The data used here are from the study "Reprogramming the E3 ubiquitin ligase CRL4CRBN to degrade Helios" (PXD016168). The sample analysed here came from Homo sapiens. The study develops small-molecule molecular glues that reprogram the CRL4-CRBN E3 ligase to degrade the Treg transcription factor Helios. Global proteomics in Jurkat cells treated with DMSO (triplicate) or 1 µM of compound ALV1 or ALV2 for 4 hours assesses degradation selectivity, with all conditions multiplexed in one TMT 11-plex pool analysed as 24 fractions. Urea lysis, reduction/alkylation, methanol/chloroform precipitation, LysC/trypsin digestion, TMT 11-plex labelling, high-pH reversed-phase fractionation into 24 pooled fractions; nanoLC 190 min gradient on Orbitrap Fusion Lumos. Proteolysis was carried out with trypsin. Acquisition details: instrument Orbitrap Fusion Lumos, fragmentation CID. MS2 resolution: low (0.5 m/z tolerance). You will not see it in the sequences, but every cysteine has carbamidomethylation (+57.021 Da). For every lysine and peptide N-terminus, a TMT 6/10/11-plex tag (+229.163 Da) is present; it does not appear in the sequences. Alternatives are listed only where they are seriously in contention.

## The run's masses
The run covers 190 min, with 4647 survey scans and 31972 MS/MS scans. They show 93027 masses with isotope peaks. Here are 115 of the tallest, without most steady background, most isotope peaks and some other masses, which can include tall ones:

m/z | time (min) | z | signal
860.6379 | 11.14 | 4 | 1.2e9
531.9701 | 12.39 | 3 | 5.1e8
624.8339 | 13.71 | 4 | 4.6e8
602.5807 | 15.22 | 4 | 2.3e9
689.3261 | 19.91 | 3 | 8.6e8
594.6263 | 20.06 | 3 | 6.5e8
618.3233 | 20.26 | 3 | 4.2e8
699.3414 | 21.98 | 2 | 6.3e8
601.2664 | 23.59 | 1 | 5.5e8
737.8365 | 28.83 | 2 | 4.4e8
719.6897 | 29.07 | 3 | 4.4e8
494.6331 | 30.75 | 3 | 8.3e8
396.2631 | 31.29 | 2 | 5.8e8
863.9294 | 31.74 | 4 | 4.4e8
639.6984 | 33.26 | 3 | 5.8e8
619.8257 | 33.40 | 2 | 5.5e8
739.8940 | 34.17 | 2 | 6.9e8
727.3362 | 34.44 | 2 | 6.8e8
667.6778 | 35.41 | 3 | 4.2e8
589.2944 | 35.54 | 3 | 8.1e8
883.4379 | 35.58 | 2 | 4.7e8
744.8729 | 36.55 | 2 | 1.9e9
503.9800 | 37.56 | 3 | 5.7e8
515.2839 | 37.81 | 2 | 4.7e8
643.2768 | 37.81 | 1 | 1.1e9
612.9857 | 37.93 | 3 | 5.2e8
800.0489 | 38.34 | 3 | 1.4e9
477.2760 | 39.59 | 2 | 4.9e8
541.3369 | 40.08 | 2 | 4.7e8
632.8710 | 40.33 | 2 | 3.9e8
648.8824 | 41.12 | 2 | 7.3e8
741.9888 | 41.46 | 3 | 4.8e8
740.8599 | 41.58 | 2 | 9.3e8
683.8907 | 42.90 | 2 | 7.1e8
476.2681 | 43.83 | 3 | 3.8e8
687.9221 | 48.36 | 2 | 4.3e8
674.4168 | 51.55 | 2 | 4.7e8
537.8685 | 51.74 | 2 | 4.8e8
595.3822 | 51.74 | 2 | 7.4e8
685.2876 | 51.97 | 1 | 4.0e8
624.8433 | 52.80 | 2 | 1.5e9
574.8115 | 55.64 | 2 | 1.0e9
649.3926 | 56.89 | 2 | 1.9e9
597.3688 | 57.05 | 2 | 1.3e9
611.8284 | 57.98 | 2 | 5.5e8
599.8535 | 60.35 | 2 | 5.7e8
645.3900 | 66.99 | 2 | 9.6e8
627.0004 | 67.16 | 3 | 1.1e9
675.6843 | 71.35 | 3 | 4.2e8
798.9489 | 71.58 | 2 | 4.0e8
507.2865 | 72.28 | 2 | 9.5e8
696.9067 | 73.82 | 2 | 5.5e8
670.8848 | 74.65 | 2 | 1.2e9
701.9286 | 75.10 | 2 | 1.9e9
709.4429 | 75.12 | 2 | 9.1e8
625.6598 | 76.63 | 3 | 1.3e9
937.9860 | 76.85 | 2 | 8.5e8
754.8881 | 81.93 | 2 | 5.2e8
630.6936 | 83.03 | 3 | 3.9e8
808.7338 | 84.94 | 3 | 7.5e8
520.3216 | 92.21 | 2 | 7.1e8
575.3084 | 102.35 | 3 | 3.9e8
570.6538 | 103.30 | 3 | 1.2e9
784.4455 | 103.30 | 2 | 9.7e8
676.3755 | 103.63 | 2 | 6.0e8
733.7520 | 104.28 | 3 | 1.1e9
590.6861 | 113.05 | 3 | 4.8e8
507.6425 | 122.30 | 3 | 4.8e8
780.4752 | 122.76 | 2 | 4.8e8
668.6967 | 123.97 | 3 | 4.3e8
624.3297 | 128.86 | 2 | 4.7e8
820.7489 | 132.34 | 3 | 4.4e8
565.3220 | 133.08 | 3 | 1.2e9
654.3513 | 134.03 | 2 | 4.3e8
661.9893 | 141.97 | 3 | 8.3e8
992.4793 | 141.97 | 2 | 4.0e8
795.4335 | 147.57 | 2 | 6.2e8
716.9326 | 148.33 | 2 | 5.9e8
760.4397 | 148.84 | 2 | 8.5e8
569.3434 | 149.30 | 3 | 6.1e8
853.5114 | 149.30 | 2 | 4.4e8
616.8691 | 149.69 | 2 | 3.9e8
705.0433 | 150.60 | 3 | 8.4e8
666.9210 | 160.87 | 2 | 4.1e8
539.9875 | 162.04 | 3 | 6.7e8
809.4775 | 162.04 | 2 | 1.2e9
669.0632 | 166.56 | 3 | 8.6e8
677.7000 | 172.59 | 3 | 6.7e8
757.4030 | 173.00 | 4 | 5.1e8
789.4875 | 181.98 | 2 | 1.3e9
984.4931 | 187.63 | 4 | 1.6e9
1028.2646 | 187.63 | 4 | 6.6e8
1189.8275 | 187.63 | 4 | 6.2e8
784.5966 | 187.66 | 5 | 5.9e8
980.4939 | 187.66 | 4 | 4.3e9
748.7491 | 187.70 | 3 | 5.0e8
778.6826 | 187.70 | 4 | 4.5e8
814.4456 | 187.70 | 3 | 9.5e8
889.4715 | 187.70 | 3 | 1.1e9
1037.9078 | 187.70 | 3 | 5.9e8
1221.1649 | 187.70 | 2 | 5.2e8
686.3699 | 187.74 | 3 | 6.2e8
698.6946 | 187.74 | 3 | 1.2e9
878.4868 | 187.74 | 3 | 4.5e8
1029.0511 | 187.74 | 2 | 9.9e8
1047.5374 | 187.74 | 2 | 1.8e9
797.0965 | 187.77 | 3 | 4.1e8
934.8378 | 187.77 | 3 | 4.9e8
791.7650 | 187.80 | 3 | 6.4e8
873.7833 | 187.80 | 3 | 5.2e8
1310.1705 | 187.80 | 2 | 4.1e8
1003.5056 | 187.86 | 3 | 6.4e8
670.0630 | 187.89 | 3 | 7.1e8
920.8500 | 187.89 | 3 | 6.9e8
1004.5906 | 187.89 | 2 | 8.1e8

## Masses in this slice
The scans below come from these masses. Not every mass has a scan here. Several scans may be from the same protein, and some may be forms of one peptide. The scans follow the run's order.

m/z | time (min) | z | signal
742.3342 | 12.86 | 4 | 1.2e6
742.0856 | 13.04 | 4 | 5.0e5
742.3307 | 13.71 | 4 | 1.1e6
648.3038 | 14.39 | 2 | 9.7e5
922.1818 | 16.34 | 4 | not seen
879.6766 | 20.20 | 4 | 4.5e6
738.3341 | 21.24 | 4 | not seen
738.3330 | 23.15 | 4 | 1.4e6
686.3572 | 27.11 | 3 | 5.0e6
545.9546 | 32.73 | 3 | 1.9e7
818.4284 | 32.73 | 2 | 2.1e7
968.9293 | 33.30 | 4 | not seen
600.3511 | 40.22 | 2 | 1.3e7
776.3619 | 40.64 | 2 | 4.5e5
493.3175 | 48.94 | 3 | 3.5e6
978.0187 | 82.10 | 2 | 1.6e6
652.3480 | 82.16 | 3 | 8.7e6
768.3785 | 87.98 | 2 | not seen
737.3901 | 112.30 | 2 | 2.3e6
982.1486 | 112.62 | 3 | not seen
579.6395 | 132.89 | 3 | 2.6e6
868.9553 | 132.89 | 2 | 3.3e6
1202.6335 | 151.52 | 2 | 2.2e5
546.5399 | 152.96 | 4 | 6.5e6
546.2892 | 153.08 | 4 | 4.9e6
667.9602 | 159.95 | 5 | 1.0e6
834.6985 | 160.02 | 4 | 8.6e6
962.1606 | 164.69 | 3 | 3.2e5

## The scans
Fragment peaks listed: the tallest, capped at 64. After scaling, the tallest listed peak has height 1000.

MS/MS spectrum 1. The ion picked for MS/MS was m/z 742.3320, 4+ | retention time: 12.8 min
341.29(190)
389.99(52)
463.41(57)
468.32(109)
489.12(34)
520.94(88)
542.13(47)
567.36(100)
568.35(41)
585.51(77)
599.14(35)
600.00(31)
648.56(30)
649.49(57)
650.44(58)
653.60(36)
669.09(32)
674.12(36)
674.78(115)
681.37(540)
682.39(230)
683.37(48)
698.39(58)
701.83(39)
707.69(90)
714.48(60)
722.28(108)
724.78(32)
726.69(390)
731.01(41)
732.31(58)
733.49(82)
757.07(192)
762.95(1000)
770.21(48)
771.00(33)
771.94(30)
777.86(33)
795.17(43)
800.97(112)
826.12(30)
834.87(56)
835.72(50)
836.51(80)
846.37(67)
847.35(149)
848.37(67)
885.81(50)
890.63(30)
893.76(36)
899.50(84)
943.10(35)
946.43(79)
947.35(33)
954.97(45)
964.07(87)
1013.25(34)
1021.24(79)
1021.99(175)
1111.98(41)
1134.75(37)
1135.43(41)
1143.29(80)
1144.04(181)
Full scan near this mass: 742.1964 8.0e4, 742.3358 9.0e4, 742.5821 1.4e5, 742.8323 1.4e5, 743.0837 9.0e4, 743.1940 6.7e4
Explained peaks:
| m/z | ion |
|---|---|
| 732.31 | y6 |
| 847.35 | y7 |
| 946.43 | y8 |
| 834.87 | y14++ |
| 899.50 | y15++ |
| 964.07 | y16++ |
| 800.97 | y20+++ |
| 468.32 | b2 |
| 567.36 | b3 |
| 681.37 | b4 |
| 341.29 | b4++ |
| 520.94 | b7++ |
| 707.69 | b16+++ |
| 568.35 | b3 isotope |
| 682.39 | b4 isotope |
| 848.37 | y7 isotope |
| 947.35 | y8 isotope |
Proposed sequence: THVNPM[+15.9949]DEEENEVNHVN[+0.9840]GEQENR - probable; THVNPM[+15.9949]DEEENEVNHVNGEQEN[+0.9840]R - outside chance
Too few site-determining ions to place the modification firmly.

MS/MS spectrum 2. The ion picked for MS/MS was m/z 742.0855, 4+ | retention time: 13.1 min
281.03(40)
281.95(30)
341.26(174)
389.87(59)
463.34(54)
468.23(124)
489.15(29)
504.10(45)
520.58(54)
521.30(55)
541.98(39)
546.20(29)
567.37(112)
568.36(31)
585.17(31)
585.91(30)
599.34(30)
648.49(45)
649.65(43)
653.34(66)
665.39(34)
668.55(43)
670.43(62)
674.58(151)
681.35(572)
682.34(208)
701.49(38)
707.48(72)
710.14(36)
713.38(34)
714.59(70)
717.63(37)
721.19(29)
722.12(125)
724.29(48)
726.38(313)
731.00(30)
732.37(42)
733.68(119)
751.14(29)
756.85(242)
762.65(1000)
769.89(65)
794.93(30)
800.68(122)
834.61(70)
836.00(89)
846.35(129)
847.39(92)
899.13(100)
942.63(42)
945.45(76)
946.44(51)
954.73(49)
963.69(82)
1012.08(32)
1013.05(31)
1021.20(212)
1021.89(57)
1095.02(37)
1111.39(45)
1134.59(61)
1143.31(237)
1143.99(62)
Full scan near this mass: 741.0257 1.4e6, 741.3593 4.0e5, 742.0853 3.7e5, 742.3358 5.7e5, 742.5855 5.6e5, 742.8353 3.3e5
Compared with scan 1, this peptide measures about 0.99 Da lighter. The peaks in common include that scan's b2, b3, b4, b4++, y6, y15++, y16++ and y20+++.
Explained peaks:
| m/z | ion |
|---|---|
| 546.20 | y4 |
| 732.37 | y6 |
| 846.35 | y7 |
| 945.45 | y8 |
| 648.49 | y11++ |
| 769.89 | y13++ |
| 899.13 | y15++ |
| 963.69 | y16++ |
| 1021.20 | y17++ |
| 1143.31 | y19++ |
| 800.68 | y20+++ |
| 468.23 | b2 |
| 567.37 | b3 |
| 681.35 | b4 |
| 341.26 | b4++ |
| 836.00 | b12++ |
| 674.58 | b15+++ |
| 762.65 | y19+++ or b11-H2O++ |
| 568.36 | b3 isotope |
| 682.34 | b4 isotope |
| 946.44 | y8 isotope |
Proposed sequence: THVNPM[+15.9949]DEEENEVNHVNGEQENR - secure

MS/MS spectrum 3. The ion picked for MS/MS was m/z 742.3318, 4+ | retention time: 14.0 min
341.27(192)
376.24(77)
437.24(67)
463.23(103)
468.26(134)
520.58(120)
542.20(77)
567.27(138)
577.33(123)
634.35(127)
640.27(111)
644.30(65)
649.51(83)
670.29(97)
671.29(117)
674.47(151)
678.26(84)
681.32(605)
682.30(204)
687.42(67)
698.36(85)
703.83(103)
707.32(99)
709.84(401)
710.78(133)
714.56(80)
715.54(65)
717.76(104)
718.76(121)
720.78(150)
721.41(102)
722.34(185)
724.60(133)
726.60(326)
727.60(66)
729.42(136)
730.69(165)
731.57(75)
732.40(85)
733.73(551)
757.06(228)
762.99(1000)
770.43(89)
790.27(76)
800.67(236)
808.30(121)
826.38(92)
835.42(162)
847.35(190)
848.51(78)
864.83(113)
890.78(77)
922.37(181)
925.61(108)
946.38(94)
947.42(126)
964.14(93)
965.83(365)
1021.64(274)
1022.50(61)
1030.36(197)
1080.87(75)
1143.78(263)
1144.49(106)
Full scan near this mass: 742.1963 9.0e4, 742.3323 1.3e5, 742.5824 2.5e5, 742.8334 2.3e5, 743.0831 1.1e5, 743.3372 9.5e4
The same precursor as scan 1. The peaks in common include scan 1's b2, b3, b4, b4++, y6, y7, y8 and y16++.
Explained peaks:
| m/z | ion |
|---|---|
| 732.40 | y6 |
| 847.35 | y7 |
| 946.38 | y8 |
| 542.20 | y9++ |
| 770.43 | y13++ |
| 964.14 | y16++ |
| 1021.64 | y17++ |
| 1143.78 | y19++ |
| 468.26 | b2 |
| 567.27 | b3 |
| 681.32 | b4 |
| 341.27 | b4++ |
| 463.23 | b6++ |
| 714.56 | b10++ |
| 674.47 | b15+++ |
| 762.99 | y19+++ or b11-NH3++ |
| 925.61 | b6 or b22-H2O+++ |
| 682.30 | b4 isotope |
| 848.51 | y7 isotope |
Proposed sequence: THVNPM[+15.9949]DEEENEVNHVN[+0.9840]GEQENR - probable; THVNPM[+15.9949]DEEENEVNHVNGEQEN[+0.9840]R - outside chance
Too few site-determining ions to place the modification firmly.

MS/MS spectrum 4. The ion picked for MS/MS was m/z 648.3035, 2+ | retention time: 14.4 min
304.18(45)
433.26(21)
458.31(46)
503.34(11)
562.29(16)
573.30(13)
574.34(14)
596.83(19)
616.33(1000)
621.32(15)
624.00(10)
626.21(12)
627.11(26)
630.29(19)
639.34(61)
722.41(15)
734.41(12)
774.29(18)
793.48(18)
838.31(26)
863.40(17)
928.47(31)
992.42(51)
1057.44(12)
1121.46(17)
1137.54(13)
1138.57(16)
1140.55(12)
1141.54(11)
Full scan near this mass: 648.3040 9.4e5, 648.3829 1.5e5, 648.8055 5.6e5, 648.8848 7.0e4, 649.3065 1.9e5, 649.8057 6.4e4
Explained peaks:
| m/z | ion |
|---|---|
| 304.18 | y2 |
| 433.26 | y3 |
| 838.31 | y6 |
| 458.31 | b2 |
| 734.41 | b4 |
| 863.40 | b5 |
| 992.42 | b6 |
| 1121.46 | b7 |
| 639.34 | p-H2O++ |
Proposed sequence: LDM[+15.9949]EEEER - probable

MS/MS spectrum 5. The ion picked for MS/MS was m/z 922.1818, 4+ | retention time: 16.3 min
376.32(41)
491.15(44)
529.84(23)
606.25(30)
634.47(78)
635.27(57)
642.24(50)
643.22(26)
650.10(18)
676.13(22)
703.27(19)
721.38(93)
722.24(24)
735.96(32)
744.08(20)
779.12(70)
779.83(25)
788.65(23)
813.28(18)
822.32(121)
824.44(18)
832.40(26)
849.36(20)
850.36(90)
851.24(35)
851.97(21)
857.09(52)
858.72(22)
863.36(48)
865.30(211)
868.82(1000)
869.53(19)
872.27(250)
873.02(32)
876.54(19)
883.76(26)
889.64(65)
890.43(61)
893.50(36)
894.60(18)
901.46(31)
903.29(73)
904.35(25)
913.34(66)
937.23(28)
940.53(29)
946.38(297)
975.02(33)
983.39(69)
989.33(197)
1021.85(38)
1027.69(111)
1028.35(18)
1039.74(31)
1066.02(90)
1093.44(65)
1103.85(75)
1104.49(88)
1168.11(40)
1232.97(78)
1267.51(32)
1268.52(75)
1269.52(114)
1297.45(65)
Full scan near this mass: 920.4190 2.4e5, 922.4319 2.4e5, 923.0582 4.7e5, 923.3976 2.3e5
Explained peaks:
| m/z | ion |
|---|---|
| 376.32 | y1 |
| 491.15 | y2 |
| 606.25 | y3 |
| 721.38 | y4 |
| 850.36 | y5 |
| 1093.44 | y7 |
| 1039.74 | b11++ |
| 1168.11 | b13++ |
| 822.32 | b14+++ |
| 865.30 | b15+++ |
| 946.38 | b17+++ |
| 989.33 | b18+++ |
| 1027.69 | b19+++ |
| 1066.02 | b20+++ |
| 832.40 | y5-H2O |
| 1104.49 | y16-H2O++ or b21+++ |
| 722.24 | y4 isotope |
| 851.24 | y5 isotope |
Proposed sequence: KKEEEEDEEDEQEEENEEDDDK - secure

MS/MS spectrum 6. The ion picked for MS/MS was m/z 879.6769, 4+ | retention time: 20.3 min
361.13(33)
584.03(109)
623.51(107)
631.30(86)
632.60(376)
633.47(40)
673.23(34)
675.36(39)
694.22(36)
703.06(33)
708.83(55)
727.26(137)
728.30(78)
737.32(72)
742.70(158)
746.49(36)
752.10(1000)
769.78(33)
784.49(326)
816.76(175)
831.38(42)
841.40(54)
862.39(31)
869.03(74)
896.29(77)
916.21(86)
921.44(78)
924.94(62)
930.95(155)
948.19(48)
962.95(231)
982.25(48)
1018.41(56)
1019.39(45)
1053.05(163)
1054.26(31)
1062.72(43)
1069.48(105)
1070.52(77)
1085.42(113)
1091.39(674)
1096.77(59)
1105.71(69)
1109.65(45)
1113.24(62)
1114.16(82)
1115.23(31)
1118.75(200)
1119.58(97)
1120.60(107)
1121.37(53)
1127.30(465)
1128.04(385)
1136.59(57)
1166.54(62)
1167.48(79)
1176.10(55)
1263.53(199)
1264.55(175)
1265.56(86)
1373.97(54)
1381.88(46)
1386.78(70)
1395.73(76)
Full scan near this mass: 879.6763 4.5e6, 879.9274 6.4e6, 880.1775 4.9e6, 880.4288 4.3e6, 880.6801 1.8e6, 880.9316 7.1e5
Explained peaks:
| m/z | ion |
|---|---|
| 361.13 | y3 |
| 727.26 | y7 |
| 1069.48 | y11 |
| 1166.54 | y12 |
| 584.03 | y12++ |
| 1263.53 | y13 |
| 631.30 | b4 |
| 831.38 | b6 |
| 623.51 | b9++ |
| 948.19 | b15++ |
| 1062.72 | b17++ |
| 1127.30 | b18++ |
| 784.49 | b19+++ |
| 816.76 | b20+++ |
| 632.60 | b15+++ or y13++ |
| 962.95 | b25+++ or y27+++ |
| 728.30 | y7 isotope |
| 1070.52 | y11 isotope |
| 1264.55 | y13 isotope |
Proposed sequence: SQGEAEREEVPRPAEQTEPPPSGTPGPDDAR - secure

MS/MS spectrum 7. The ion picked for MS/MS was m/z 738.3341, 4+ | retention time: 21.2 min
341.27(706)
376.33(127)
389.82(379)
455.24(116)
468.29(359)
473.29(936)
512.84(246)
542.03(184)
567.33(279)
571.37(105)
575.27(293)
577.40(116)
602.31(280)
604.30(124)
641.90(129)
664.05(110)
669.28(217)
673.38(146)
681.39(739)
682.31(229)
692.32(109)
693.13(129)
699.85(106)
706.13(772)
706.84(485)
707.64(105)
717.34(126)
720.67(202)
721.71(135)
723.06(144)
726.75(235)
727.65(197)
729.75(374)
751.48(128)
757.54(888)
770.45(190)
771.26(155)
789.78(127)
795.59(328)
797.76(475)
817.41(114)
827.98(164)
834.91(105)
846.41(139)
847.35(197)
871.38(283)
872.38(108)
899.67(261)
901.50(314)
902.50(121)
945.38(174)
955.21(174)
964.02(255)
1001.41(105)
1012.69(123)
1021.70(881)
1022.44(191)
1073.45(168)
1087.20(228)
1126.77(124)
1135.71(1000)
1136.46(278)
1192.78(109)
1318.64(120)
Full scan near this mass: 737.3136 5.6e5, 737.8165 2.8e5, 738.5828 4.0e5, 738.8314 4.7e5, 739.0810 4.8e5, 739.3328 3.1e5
Against scan 3, the neutral mass is about 15.99 Da lighter. Shared peaks include that scan's b2, b3, b4, b4++, y9++, y13++, y16++ and y17++. Moved by the same mass, divided by the ion's charge: that scan's b6++ to 455.24, b10++ to 706.13, y19++ to 1135.71.
Explained peaks:
| m/z | ion |
|---|---|
| 846.41 | y7 |
| 945.38 | y8 |
| 473.29 | y8++ |
| 542.03 | y9++ |
| 770.45 | y13++ |
| 834.91 | y14++ |
| 899.67 | y15++ |
| 964.02 | y16++ |
| 1021.70 | y17++ |
| 1087.20 | y18++ |
| 1135.71 | y19++ |
| 757.54 | y19+++ |
| 1192.78 | y20++ |
| 795.59 | y20+++ |
| 468.29 | b2 |
| 567.33 | b3 |
| 681.39 | b4 |
| 341.27 | b4++ |
| 389.82 | b5++ |
| 455.24 | b6++ |
| 512.84 | b7++ |
| 577.40 | b8++ |
| 641.90 | b9++ |
| 706.13 | b10++ |
| 827.98 | b12++ |
| 1136.46 | b8-NH3 |
| 682.31 | b4 isotope |
Proposed sequence: THVNPMDEEENEVN[+0.9840]HVNGEQENR - uncertain; THVNPMDEEENEVNHVN[+0.9840]GEQENR - outside chance; THVNPMDEEEN[+0.9840]EVNHVNGEQENR - outside chance
Too few site-determining ions to place the modification firmly.

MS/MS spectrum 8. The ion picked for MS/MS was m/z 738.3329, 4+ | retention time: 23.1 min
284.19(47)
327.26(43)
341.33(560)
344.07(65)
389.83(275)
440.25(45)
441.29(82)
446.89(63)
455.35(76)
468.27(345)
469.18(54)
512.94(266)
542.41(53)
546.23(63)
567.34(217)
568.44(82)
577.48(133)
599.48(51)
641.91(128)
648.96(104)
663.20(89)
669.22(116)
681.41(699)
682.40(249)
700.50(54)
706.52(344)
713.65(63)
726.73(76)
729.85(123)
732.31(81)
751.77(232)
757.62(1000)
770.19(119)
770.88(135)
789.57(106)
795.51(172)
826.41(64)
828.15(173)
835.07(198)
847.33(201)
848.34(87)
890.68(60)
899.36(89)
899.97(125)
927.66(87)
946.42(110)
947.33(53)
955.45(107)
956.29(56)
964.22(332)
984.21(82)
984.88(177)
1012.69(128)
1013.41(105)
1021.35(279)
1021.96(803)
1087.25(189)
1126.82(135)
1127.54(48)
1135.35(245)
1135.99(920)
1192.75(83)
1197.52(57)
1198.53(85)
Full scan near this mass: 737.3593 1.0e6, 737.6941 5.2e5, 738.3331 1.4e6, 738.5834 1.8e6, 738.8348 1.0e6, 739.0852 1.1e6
Against scan 3, the neutral mass is about 16.00 Da lighter. Shared peaks include scan 3's b4++, y6, y7, y8, y9++, y13++, y16++ and y17++. Shifted by that mass, divided by the ion's charge: that scan's b6++ to 455.35, b10++ to 706.52, b15+++ to 669.22.
Explained peaks:
| m/z | ion |
|---|---|
| 546.23 | y4 |
| 732.31 | y6 |
| 847.33 | y7 |
| 946.42 | y8 |
| 542.41 | y9++ |
| 1197.52 | y10 |
| 599.48 | y10++ |
| 648.96 | y11++ |
| 713.65 | y12++ |
| 770.19 | y13++ |
| 835.07 | y14++ |
| 899.36 | y15++ |
| 964.22 | y16++ |
| 1021.35 | y17++ |
| 1087.25 | y18++ |
| 757.62 | y19+++ |
| 1192.75 | y20++ |
| 795.51 | y20+++ |
| 468.27 | b2 |
| 567.34 | b3 |
| 284.19 | b3++ |
| 681.41 | b4 |
| 341.33 | b4++ |
| 389.83 | b5++ |
| 455.35 | b6++ |
| 512.94 | b7++ |
| 577.48 | b8++ |
| 641.91 | b9++ |
| 706.52 | b10++ |
| 828.15 | b12++ |
| 669.22 | b15+++ |
| 440.25 | a2 |
| 1135.35 | y19++ or b8-H2O |
| 469.18 | b2 isotope |
| 568.44 | b3 isotope |
| 682.40 | b4 isotope |
| 848.34 | y7 isotope |
| 947.33 | y8 isotope |
Proposed sequence: THVNPMDEEENEVNHVN[+0.9840]GEQENR - secure

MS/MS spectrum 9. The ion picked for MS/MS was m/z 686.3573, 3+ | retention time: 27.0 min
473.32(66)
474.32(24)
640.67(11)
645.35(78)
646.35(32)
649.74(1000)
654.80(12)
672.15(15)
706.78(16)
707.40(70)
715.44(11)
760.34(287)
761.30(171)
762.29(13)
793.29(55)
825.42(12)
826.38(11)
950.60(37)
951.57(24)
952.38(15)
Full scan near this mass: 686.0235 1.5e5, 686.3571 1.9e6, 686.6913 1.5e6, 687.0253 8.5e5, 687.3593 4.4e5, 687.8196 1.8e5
Explained peaks:
| m/z | ion |
|---|---|
| 715.44 | y4 |
| 649.74 | y9++ |
| 645.35 | b5 |
| 760.34 | b6 |
| 646.35 | b5 isotope |
| 761.30 | b6 isotope |
Proposed sequence: GGEGDDPAREELEPK - probable

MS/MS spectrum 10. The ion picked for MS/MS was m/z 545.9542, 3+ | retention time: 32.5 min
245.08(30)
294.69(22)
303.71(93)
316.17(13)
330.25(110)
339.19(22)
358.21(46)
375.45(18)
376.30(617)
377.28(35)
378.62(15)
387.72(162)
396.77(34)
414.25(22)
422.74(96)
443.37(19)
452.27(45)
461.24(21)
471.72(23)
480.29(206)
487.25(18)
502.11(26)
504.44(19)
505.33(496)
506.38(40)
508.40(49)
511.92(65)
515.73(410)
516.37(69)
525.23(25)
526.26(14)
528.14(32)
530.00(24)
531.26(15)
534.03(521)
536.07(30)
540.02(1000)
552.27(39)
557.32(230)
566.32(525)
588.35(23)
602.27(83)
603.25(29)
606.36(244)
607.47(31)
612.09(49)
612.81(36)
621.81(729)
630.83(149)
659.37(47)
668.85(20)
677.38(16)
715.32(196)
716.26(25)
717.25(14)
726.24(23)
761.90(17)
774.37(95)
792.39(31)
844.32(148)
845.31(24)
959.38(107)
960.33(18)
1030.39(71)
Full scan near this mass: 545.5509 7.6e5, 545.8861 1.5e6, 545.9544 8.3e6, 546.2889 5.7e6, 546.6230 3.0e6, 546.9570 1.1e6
Explained peaks:
| m/z | ion |
|---|---|
| 376.30 | y1 |
| 505.33 | y2 |
| 606.36 | y3 |
| 303.71 | y3++ |
| 677.38 | y4 |
| 339.19 | y4++ |
| 792.39 | y5 |
| 396.77 | y5++ |
| 461.24 | y6++ |
| 602.27 | b3 |
| 715.32 | b4 |
| 844.32 | b5 |
| 422.74 | b5++ |
| 959.38 | b6 |
| 480.29 | b6++ |
| 1030.39 | b7 |
| 515.73 | b7++ |
| 566.32 | b8++ |
| 588.35 | y3-H2O |
| 659.37 | y4-H2O |
| 774.37 | y5-H2O |
| 387.72 | y5-H2O++ |
| 557.32 | b8-H2O++ |
| 621.81 | b9-H2O++ |
| 540.02 | p-H2O+++ |
| 377.28 | y1 isotope |
| 506.38 | y2 isotope |
| 603.25 | b3 isotope |
| 607.47 | y3 isotope |
| 716.26 | b4 isotope |
| 845.31 | b5 isotope |
| 960.33 | b6 isotope |
Proposed sequence: EENIEDATEK - secure

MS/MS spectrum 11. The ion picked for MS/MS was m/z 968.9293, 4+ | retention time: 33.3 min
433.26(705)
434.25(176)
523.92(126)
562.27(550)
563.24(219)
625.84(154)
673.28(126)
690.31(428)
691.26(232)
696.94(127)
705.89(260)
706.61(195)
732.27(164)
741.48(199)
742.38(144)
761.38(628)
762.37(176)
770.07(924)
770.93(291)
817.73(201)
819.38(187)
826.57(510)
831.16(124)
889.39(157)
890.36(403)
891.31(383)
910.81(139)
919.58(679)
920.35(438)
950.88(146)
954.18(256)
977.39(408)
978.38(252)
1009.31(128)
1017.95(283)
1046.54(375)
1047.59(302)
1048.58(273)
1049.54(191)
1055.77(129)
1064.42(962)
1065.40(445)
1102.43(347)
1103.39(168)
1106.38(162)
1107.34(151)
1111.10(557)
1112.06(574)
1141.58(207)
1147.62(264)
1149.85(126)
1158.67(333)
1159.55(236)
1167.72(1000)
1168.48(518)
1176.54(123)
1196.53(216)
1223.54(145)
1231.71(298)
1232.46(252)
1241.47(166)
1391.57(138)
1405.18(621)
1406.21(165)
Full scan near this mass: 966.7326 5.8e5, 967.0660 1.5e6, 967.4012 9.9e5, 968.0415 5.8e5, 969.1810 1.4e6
Explained peaks:
| m/z | ion |
|---|---|
| 433.26 | y2 |
| 562.27 | y3 |
| 690.31 | y4 |
| 761.38 | y5 |
| 625.84 | y10++ |
| 705.89 | y11++ |
| 741.48 | y12++ |
| 770.07 | y13++ |
| 826.57 | y14++ |
| 1112.06 | y19++ |
| 1176.54 | y20++ |
| 1241.47 | y21++ |
| 732.27 | b6 |
| 819.38 | b7 |
| 890.36 | b8 |
| 977.39 | b9 |
| 1064.42 | b10 |
| 1391.57 | b13 |
| 954.18 | b17++ |
| 1017.95 | b18++ |
| 1046.54 | b19++ |
| 1111.10 | b20++ |
| 1167.72 | b21++ |
| 1231.71 | b23++ |
| 1158.67 | b21-H2O++ |
| 919.58 | y7 or y16++ |
| 434.25 | y2 isotope |
| 563.24 | y3 isotope |
| 691.26 | y4 isotope |
| 762.37 | y5 isotope |
| 978.38 | b9 isotope |
| 1065.40 | b10 isotope |
Proposed sequence: EGGGDSSASSPTEEEQEQGEIGACSDEGTAQEGK selected as M+1 - probable

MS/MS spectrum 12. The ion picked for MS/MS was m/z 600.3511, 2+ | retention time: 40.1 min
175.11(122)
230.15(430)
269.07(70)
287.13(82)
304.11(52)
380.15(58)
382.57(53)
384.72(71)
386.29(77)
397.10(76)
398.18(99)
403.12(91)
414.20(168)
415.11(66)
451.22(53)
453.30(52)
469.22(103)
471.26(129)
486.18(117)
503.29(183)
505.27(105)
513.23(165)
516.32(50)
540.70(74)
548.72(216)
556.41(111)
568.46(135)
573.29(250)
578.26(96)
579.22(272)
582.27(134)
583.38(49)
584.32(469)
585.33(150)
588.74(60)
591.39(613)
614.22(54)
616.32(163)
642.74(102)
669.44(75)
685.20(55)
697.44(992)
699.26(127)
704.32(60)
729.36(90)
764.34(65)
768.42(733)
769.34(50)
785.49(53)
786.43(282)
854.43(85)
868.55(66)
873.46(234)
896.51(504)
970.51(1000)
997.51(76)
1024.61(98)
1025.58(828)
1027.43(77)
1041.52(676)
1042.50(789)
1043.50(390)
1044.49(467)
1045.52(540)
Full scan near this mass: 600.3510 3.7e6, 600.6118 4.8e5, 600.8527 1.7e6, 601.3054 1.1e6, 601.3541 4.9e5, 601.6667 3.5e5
Explained peaks:
| m/z | ion |
|---|---|
| 175.11 | y1 |
| 304.11 | y2 |
| 503.29 | y4 |
| 616.32 | y5 |
| 729.36 | y6 |
| 786.43 | y7 |
| 873.46 | y8 |
| 414.20 | b2 |
| 471.26 | b3 |
| 584.32 | b4 |
| 697.44 | b5 |
| 768.42 | b6 |
| 896.51 | b7 |
| 1025.58 | b8 |
| 287.13 | y2-NH3 |
| 486.18 | y4-NH3 |
| 453.30 | b3-H2O |
| 386.29 | a2 |
| 669.44 | a5 |
| 868.55 | a7 |
| 997.51 | a8 |
| 591.39 | p-H2O++ |
| 585.33 | b4 isotope |
Proposed sequence: PSGLLAQER - secure

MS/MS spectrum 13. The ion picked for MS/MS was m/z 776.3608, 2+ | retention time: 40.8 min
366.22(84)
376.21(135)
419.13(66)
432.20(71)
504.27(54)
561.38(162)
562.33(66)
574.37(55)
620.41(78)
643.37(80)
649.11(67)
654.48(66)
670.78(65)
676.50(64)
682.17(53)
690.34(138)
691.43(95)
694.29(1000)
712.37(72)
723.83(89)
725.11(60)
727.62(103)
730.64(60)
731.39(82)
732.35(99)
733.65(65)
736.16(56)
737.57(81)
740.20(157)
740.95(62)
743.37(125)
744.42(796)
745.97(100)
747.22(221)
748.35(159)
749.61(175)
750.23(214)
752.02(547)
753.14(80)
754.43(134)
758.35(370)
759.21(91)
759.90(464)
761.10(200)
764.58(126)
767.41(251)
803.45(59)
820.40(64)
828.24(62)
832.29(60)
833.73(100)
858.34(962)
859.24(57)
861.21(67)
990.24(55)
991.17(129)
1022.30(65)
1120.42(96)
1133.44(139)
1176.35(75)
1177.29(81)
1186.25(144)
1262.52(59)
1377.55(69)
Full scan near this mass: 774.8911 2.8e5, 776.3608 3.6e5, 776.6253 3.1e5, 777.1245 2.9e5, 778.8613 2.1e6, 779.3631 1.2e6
Explained peaks:
| m/z | ion |
|---|---|
| 419.13 | y3 |
| 858.34 | y7 |
| 1120.42 | y9 |
| 432.20 | b2 |
| 694.29 | b4 |
| 1133.44 | b8 |
| 1262.52 | b9 |
| 1377.55 | b10 |
| 743.37 | y6-H2O |
| 767.41 | p-H2O++ |
| 859.24 | y7 isotope |
Proposed sequence: SDFDPNIDEDR - secure

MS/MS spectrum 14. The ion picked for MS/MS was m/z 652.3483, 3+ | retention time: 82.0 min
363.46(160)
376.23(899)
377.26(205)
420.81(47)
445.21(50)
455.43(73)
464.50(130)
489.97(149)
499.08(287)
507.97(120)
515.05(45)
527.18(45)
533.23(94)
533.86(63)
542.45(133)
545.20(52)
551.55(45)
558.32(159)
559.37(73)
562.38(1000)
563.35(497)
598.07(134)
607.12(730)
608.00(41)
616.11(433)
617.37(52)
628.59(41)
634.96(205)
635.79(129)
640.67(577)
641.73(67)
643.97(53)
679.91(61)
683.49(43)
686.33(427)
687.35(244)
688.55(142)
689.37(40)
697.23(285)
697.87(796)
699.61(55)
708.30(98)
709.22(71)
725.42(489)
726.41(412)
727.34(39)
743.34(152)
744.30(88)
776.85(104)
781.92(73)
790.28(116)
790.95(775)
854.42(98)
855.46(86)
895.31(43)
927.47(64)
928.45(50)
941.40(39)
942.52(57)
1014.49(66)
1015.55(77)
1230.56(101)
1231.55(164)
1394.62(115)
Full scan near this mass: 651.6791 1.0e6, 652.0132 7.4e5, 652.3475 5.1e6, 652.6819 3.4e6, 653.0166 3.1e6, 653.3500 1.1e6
Explained peaks:
| m/z | ion |
|---|---|
| 376.23 | y1 |
| 562.38 | y2 |
| 725.42 | y3 |
| 854.42 | y4 |
| 941.40 | y5 |
| 607.12 | y8++ |
| 699.61 | y10++ |
| 445.21 | b2 |
| 558.32 | b3 |
| 686.33 | b4 |
| 743.34 | b5 |
| 420.81 | b6++ |
| 927.47 | b7 |
| 464.50 | b7++ |
| 1014.49 | b8 |
| 507.97 | b8++ |
| 1230.56 | b10 |
| 616.11 | b10++ |
| 697.23 | b11++ |
| 790.28 | b12++ |
| 545.20 | y2-NH3 |
| 708.30 | y3-NH3 |
| 542.45 | b9-H2O++ |
| 377.26 | y1 isotope |
| 559.37 | b3 isotope |
| 563.35 | y2 isotope |
| 687.35 | b4 isotope |
| 744.30 | b5 isotope |
Proposed sequence: SQLQGPSSSEYWK - secure

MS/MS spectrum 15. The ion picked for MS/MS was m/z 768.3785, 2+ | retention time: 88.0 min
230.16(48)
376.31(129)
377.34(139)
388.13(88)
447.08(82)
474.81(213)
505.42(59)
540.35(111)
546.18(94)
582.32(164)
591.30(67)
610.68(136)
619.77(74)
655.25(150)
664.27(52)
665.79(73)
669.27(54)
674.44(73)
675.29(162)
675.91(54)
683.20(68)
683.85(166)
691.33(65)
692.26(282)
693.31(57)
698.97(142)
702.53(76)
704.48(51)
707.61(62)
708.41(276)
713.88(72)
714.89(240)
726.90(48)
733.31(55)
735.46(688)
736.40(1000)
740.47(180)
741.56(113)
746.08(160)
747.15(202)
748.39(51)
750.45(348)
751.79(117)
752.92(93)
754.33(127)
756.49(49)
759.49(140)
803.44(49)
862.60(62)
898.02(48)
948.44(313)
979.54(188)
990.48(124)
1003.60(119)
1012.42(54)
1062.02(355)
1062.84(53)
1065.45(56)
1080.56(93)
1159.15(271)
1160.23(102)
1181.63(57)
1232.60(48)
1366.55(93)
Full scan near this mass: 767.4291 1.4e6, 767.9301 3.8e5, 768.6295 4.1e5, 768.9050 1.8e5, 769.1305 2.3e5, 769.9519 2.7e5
Explained peaks: no ion series assigned
Proposed sequence: no peptide assigned

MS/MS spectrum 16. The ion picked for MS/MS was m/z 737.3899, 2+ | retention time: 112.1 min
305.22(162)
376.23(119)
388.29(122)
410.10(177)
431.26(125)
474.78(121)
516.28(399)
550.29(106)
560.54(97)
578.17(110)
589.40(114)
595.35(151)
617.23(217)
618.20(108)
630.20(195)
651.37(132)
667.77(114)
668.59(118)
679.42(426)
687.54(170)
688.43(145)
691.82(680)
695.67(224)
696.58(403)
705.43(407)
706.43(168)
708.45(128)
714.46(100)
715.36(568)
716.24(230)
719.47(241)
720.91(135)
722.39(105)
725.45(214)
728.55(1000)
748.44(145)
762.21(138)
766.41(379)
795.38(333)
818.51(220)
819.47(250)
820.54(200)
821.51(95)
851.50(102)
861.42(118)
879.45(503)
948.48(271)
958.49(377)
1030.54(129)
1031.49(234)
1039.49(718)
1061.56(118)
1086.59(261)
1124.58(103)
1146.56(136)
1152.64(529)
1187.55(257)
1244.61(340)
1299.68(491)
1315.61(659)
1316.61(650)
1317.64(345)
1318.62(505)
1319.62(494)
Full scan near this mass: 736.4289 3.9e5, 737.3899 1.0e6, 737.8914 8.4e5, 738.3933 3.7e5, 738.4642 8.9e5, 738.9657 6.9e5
Explained peaks:
| m/z | ion |
|---|---|
| 595.35 | y4 |
| 708.45 | y5 |
| 795.38 | y6 |
| 958.49 | y7 |
| 1086.59 | y8 |
| 1187.55 | y9 |
| 388.29 | b2 |
| 516.28 | b3 |
| 679.42 | b4 |
| 766.41 | b5 |
| 879.45 | b6 |
| 1039.49 | b7 |
| 1152.64 | b8 |
| 1299.68 | b9 |
| 305.22 | y2-NH3 |
| 748.44 | b5-H2O |
| 861.42 | b6-H2O |
| 651.37 | a4 |
| 851.50 | a6 |
| 1124.58 | a8 |
| 728.55 | p-H2O++ |
Proposed sequence: GTQYSLCIFR - secure

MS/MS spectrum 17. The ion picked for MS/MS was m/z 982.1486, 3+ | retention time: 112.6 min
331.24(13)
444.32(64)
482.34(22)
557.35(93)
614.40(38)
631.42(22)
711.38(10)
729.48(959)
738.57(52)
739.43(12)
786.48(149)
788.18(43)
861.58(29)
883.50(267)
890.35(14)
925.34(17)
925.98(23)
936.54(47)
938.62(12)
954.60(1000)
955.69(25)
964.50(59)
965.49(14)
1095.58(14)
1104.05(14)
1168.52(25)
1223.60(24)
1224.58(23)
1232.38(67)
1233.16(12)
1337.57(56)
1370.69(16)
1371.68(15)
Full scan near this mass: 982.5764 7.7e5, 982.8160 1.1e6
Explained peaks:
| m/z | ion |
|---|---|
| 482.34 | y4 |
| 1095.58 | y9 |
| 1223.60 | y11 |
| 1370.69 | y12 |
| 729.48 | b4 |
| 738.57 | b11++ |
| 788.18 | b12++ |
| 861.58 | b13++ |
| 1168.52 | b19++ |
| 964.50 | y8-H2O |
| 965.49 | y8-H2O isotope |
| 1224.58 | y11 isotope |
| 1371.68 | y12 isotope |
Proposed sequence: HFSQSEETGNEVFGALNEEQPLPR - probable

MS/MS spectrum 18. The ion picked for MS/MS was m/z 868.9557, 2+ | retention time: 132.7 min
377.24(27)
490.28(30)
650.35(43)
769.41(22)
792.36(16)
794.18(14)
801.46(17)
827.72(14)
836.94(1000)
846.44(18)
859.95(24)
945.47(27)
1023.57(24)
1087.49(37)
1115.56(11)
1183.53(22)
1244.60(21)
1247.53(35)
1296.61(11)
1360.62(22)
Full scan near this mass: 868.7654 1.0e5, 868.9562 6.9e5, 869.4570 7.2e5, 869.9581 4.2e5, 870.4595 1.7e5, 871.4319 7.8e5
Explained peaks:
| m/z | ion |
|---|---|
| 792.36 | y7 |
| 1087.49 | y10 |
| 1247.53 | y11 |
| 1360.62 | y12 |
| 377.24 | b1 |
| 490.28 | b2 |
| 650.35 | b3 |
| 846.44 | b5 |
| 945.47 | b6 |
| 1115.56 | b8 |
| 1244.60 | b9 |
| 859.95 | p-H2O++ |
Proposed sequence: FICPVVGLEM[+15.9949]NGR - secure

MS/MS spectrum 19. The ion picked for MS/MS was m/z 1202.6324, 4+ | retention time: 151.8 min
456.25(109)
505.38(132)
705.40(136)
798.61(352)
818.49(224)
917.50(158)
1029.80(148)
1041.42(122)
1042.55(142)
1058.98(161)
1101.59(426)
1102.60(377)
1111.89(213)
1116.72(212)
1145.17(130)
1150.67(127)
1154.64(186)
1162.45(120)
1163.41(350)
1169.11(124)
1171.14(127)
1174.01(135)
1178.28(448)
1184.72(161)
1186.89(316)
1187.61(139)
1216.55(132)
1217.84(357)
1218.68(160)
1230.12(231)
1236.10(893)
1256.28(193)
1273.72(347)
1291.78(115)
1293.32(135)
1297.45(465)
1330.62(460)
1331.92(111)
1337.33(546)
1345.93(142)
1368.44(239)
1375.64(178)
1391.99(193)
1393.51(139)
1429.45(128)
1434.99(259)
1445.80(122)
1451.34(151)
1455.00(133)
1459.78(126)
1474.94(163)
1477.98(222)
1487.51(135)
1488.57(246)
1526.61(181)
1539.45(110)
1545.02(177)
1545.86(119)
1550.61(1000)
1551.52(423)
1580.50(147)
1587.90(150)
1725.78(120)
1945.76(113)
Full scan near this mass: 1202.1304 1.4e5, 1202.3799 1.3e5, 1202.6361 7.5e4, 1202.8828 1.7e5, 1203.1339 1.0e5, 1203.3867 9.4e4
Explained peaks:
| m/z | ion |
|---|---|
| 505.38 | y2 |
| 705.40 | y4 |
| 818.49 | y5 |
| 917.50 | y6 |
| 1101.59 | y8 |
| 1216.55 | y9 |
| 1345.93 | y10 |
| 1474.94 | y11 |
| 1186.89 | y17++ |
| 1116.72 | y24+++ |
| 1488.57 | y34+++ |
| 456.25 | b2 |
| 798.61 | b5 |
| 1041.42 | b7 |
| 1217.84 | b18++ |
| 1273.72 | b28+++ |
| 1297.45 | b29+++ |
| 1029.80 | y21+++ or b17-H2O++ |
| 1102.60 | y8 isotope |
Proposed sequence: IINLDNESQTTSSSNNEKPGEQEKEEDIAVLAEEK selected as M+2 - favoured; IINLDNESQTTSSSNN[+0.9840]EKPGEQEKEEDIAVLAEEK selected as M+1 - outside chance
The 1 Da shift has two readings: isotope or deamidation.

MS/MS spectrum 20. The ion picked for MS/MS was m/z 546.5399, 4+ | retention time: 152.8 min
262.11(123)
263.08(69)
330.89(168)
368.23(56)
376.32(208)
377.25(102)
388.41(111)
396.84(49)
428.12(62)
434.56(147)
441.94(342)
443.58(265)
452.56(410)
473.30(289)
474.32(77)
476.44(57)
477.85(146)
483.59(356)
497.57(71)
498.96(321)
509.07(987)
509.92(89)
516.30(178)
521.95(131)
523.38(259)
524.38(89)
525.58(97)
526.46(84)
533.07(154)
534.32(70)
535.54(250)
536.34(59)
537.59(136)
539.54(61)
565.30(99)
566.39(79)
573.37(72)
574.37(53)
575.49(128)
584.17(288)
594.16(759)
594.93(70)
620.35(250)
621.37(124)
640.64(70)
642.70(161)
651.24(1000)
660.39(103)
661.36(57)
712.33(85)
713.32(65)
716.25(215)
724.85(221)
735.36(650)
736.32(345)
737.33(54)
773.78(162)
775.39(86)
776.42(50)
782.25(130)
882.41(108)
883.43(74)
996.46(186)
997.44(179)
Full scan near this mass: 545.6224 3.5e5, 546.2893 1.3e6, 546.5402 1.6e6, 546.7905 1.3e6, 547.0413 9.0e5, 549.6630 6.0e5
Explained peaks:
| m/z | ion |
|---|---|
| 376.32 | y1 |
| 523.38 | y2 |
| 660.39 | y3 |
| 330.89 | y3++ |
| 775.39 | y4 |
| 388.41 | y4++ |
| 452.56 | y5++ |
| 509.07 | y6++ |
| 594.16 | y8++ |
| 651.24 | y9++ |
| 434.56 | y9+++ |
| 483.59 | y10+++ |
| 782.25 | y11++ |
| 521.95 | y11+++ |
| 473.30 | b3 |
| 620.35 | b4 |
| 735.36 | b5 |
| 882.41 | b6 |
| 441.94 | b6++ |
| 996.46 | b7 |
| 498.96 | b7++ |
| 474.32 | b3 isotope |
| 524.38 | y2 isotope |
| 621.37 | b4 isotope |
| 661.36 | y3 isotope |
| 736.32 | b5 isotope |
| 776.42 | y4 isotope |
| 883.43 | b6 isotope |
Proposed sequence: GDAFDFNVALQDHFK selected as M+1 - probable

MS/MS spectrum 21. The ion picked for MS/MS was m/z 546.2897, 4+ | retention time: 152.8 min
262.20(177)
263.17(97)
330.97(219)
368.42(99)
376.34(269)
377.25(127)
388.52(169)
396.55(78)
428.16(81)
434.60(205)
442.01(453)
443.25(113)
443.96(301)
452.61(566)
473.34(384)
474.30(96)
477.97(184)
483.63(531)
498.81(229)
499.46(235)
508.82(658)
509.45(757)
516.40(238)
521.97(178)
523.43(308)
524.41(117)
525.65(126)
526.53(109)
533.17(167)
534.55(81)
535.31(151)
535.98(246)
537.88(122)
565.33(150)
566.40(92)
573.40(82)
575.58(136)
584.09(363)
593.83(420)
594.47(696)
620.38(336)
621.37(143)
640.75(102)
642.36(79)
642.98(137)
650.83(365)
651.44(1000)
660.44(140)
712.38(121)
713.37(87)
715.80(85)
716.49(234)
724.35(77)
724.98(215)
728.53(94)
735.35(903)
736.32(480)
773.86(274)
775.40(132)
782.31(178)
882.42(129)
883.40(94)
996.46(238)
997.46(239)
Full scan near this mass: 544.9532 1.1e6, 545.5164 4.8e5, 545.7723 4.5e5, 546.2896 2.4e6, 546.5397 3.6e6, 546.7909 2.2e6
Explained peaks:
| m/z | ion |
|---|---|
| 376.34 | y1 |
| 523.43 | y2 |
| 262.20 | y2++ |
| 660.44 | y3 |
| 330.97 | y3++ |
| 775.40 | y4 |
| 388.52 | y4++ |
| 508.82 | y6++ |
| 593.83 | y8++ |
| 396.55 | y8+++ |
| 650.83 | y9++ |
| 724.35 | y10++ |
| 483.63 | y10+++ |
| 782.31 | y11++ |
| 473.34 | b3 |
| 620.38 | b4 |
| 735.35 | b5 |
| 882.42 | b6 |
| 996.46 | b7 |
| 498.81 | b7++ |
| 584.09 | b9++ |
| 474.30 | b3 isotope |
| 524.41 | y2 isotope |
| 621.37 | b4 isotope |
| 736.32 | b5 isotope |
Proposed sequence: GDAFDFNVALQDHFK - secure

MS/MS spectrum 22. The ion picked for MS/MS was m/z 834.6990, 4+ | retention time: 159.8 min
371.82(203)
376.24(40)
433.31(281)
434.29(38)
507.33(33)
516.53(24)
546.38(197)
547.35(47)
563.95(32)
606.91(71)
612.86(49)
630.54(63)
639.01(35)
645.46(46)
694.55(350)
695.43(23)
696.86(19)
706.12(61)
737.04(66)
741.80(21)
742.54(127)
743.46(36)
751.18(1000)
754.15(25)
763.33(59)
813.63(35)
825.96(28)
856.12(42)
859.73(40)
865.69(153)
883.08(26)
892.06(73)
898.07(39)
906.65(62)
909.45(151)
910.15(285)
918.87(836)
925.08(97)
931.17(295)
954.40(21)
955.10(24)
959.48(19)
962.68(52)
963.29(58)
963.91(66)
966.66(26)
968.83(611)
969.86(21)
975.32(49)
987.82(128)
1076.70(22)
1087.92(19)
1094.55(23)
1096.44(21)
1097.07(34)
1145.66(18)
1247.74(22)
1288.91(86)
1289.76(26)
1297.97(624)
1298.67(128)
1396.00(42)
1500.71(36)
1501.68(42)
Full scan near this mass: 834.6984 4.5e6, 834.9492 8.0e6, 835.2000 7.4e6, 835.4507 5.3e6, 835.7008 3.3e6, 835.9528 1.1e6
Explained peaks:
| m/z | ion |
|---|---|
| 376.24 | y1 |
| 433.31 | y2 |
| 546.38 | y3 |
| 645.46 | y4 |
| 742.54 | y5 |
| 371.82 | y5++ |
| 813.63 | y13++ |
| 918.87 | y15++ |
| 975.32 | y16++ |
| 630.54 | b9++ |
| 694.55 | b10++ |
| 1500.71 | b11 |
| 751.18 | b11++ |
| 856.12 | b13++ |
| 906.65 | b14++ |
| 1076.70 | b17++ |
| 1297.97 | b21++ |
| 865.69 | b21+++ |
| 1396.00 | b23++ |
| 931.17 | b23+++ |
| 968.83 | b24+++ |
| 987.82 | b25+++ |
| 909.45 | y15-H2O++ |
| 1288.91 | b21-H2O++ |
| 925.08 | b23-H2O+++ |
| 434.29 | y2 isotope |
| 547.35 | y3 isotope |
| 743.46 | y5 isotope |
Proposed sequence: HFAESETLDQLPLTNPEHFGTPVIGK - secure

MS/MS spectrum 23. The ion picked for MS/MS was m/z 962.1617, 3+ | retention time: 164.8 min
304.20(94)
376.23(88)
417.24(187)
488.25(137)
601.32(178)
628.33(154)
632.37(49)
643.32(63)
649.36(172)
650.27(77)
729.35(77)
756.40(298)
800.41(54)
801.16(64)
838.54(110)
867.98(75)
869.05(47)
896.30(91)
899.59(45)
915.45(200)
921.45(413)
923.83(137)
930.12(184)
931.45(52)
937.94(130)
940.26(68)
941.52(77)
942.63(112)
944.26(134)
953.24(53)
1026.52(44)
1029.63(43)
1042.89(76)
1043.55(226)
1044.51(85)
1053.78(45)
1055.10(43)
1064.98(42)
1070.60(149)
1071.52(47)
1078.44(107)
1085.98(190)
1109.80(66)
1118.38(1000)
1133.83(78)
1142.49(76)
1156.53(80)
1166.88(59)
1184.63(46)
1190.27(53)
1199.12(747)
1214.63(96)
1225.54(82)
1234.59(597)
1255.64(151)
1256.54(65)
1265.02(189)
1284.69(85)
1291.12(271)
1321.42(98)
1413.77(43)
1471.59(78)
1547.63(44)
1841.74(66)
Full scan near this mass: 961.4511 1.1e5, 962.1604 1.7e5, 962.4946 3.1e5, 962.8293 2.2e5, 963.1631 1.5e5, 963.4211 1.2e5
Explained peaks:
| m/z | ion |
|---|---|
| 304.20 | y2 |
| 417.24 | y3 |
| 488.25 | y4 |
| 601.32 | y5 |
| 729.35 | y6 |
| 800.41 | y7 |
| 915.45 | y8 |
| 1043.55 | y9 |
| 1156.53 | y10 |
| 1284.69 | y11 |
| 1413.77 | y12 |
| 1064.98 | y18++ |
| 643.32 | b4 |
| 756.40 | b5 |
| 942.63 | b6 |
| 1070.60 | b7 |
| 1184.63 | b8 |
| 1255.64 | b9 |
| 628.33 | b9++ |
| 1471.59 | b11 |
| 801.16 | b12++ |
| 921.45 | b14++ |
| 1042.89 | b16++ |
| 1078.44 | b17++ |
| 1142.49 | b18++ |
| 1199.12 | b19++ |
| 1234.59 | b20++ |
| 1291.12 | b21++ |
| 1026.52 | y9-NH3 |
| 1190.27 | b19-H2O++ |
| 1225.54 | b20-H2O++ |
| 1044.51 | y9 isotope |
| 1071.52 | b7 isotope |
| 1256.54 | b9 isotope |
Proposed sequence: AQDVIWQNASEEQLQDAQLAIER - secure

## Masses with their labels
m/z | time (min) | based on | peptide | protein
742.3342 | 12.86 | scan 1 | THVNPM[+15.9949]DEEENEVNHVN[+0.9840]GEQENR (site uncertain) | WDR48
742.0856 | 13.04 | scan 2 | THVNPM[+15.9949]DEEENEVNHVNGEQENR | WDR48
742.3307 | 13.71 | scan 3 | THVNPM[+15.9949]DEEENEVNHVN[+0.9840]GEQENR (site uncertain) | WDR48
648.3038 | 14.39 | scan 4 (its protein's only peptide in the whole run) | LDM[+15.9949]EEEER | KIF3A (rests on one peptide)
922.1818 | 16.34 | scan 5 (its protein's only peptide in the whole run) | KKEEEEDEEDEQEEENEEDDDK | SP100 (rests on one peptide)
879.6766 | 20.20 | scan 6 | SQGEAEREEVPRPAEQTEPPPSGTPGPDDAR | CUX1
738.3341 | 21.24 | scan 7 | THVNPMDEEENEVN[+0.9840]HVNGEQENR (site uncertain) | WDR48
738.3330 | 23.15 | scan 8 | THVNPMDEEENEVNHVN[+0.9840]GEQENR | WDR48
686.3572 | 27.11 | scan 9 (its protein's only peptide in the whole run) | GGEGDDPAREELEPK | KDM5C (rests on one peptide)
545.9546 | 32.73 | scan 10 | EENIEDATEK | HMGN5
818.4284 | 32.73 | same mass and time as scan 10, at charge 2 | EENIEDATEK | HMGN5
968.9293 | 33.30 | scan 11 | EGGGDSSASSPTEEEQEQGEIGACSDEGTAQEGK selected as M+1 | MARCKSL1
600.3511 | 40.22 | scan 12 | PSGLLAQER | THRAP3
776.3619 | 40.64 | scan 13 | SDFDPNIDEDR | GAPVD1
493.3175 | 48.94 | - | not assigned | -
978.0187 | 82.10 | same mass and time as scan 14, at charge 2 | SQLQGPSSSEYWK | CUX1
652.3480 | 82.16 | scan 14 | SQLQGPSSSEYWK | CUX1
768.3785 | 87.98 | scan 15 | not assigned | -
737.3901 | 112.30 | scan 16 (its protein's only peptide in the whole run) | GTQYSLCIFR | SUV39H2 (rests on one peptide)
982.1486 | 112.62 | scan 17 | HFSQSEETGNEVFGALNEEQPLPR | RALGAPA1
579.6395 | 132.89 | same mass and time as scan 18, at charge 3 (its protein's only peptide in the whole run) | FICPVVGLEM[+15.9949]NGR | RTF2 (rests on one peptide)
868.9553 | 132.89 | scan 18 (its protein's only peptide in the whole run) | FICPVVGLEM[+15.9949]NGR | RTF2 (rests on one peptide)
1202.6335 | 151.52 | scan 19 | IINLDNESQTTSSSNNEKPGEQEKEEDIAVLAEEK selected as M+2 (uncertain) | WDR48
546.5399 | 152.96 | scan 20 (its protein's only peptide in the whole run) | GDAFDFNVALQDHFK selected as M+1 | NECAP2 (rests on one peptide)
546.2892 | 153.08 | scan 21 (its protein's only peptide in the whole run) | GDAFDFNVALQDHFK | NECAP2 (rests on one peptide)
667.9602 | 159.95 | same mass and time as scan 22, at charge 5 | HFAESETLDQLPLTNPEHFGTPVIGK | ARID4B
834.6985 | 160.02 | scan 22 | HFAESETLDQLPLTNPEHFGTPVIGK | ARID4B
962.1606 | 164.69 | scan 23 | AQDVIWQNASEEQLQDAQLAIER | GAPVD1

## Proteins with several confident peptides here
- Scans 1, 2, 3, 7, 8 and 19: 2 peptides of WD repeat-containing protein 48 (WDR48, Q8TAF3). These scans cover residues 477-499 and 604-638 of its 677 residues.
- Scans 6 and 14: 2 peptides of Homeobox protein cut-like 1 (CUX1, P39880). These scans cover residues 868-880 and 1357-1387 of its 1505 residues.
- Scans 13 and 23: 2 peptides of GTPase-activating protein and VPS9 domain-containing protein 1 (GAPVD1, Q14C86). These scans cover residues 662-672 and 1297-1319 of its 1478 residues.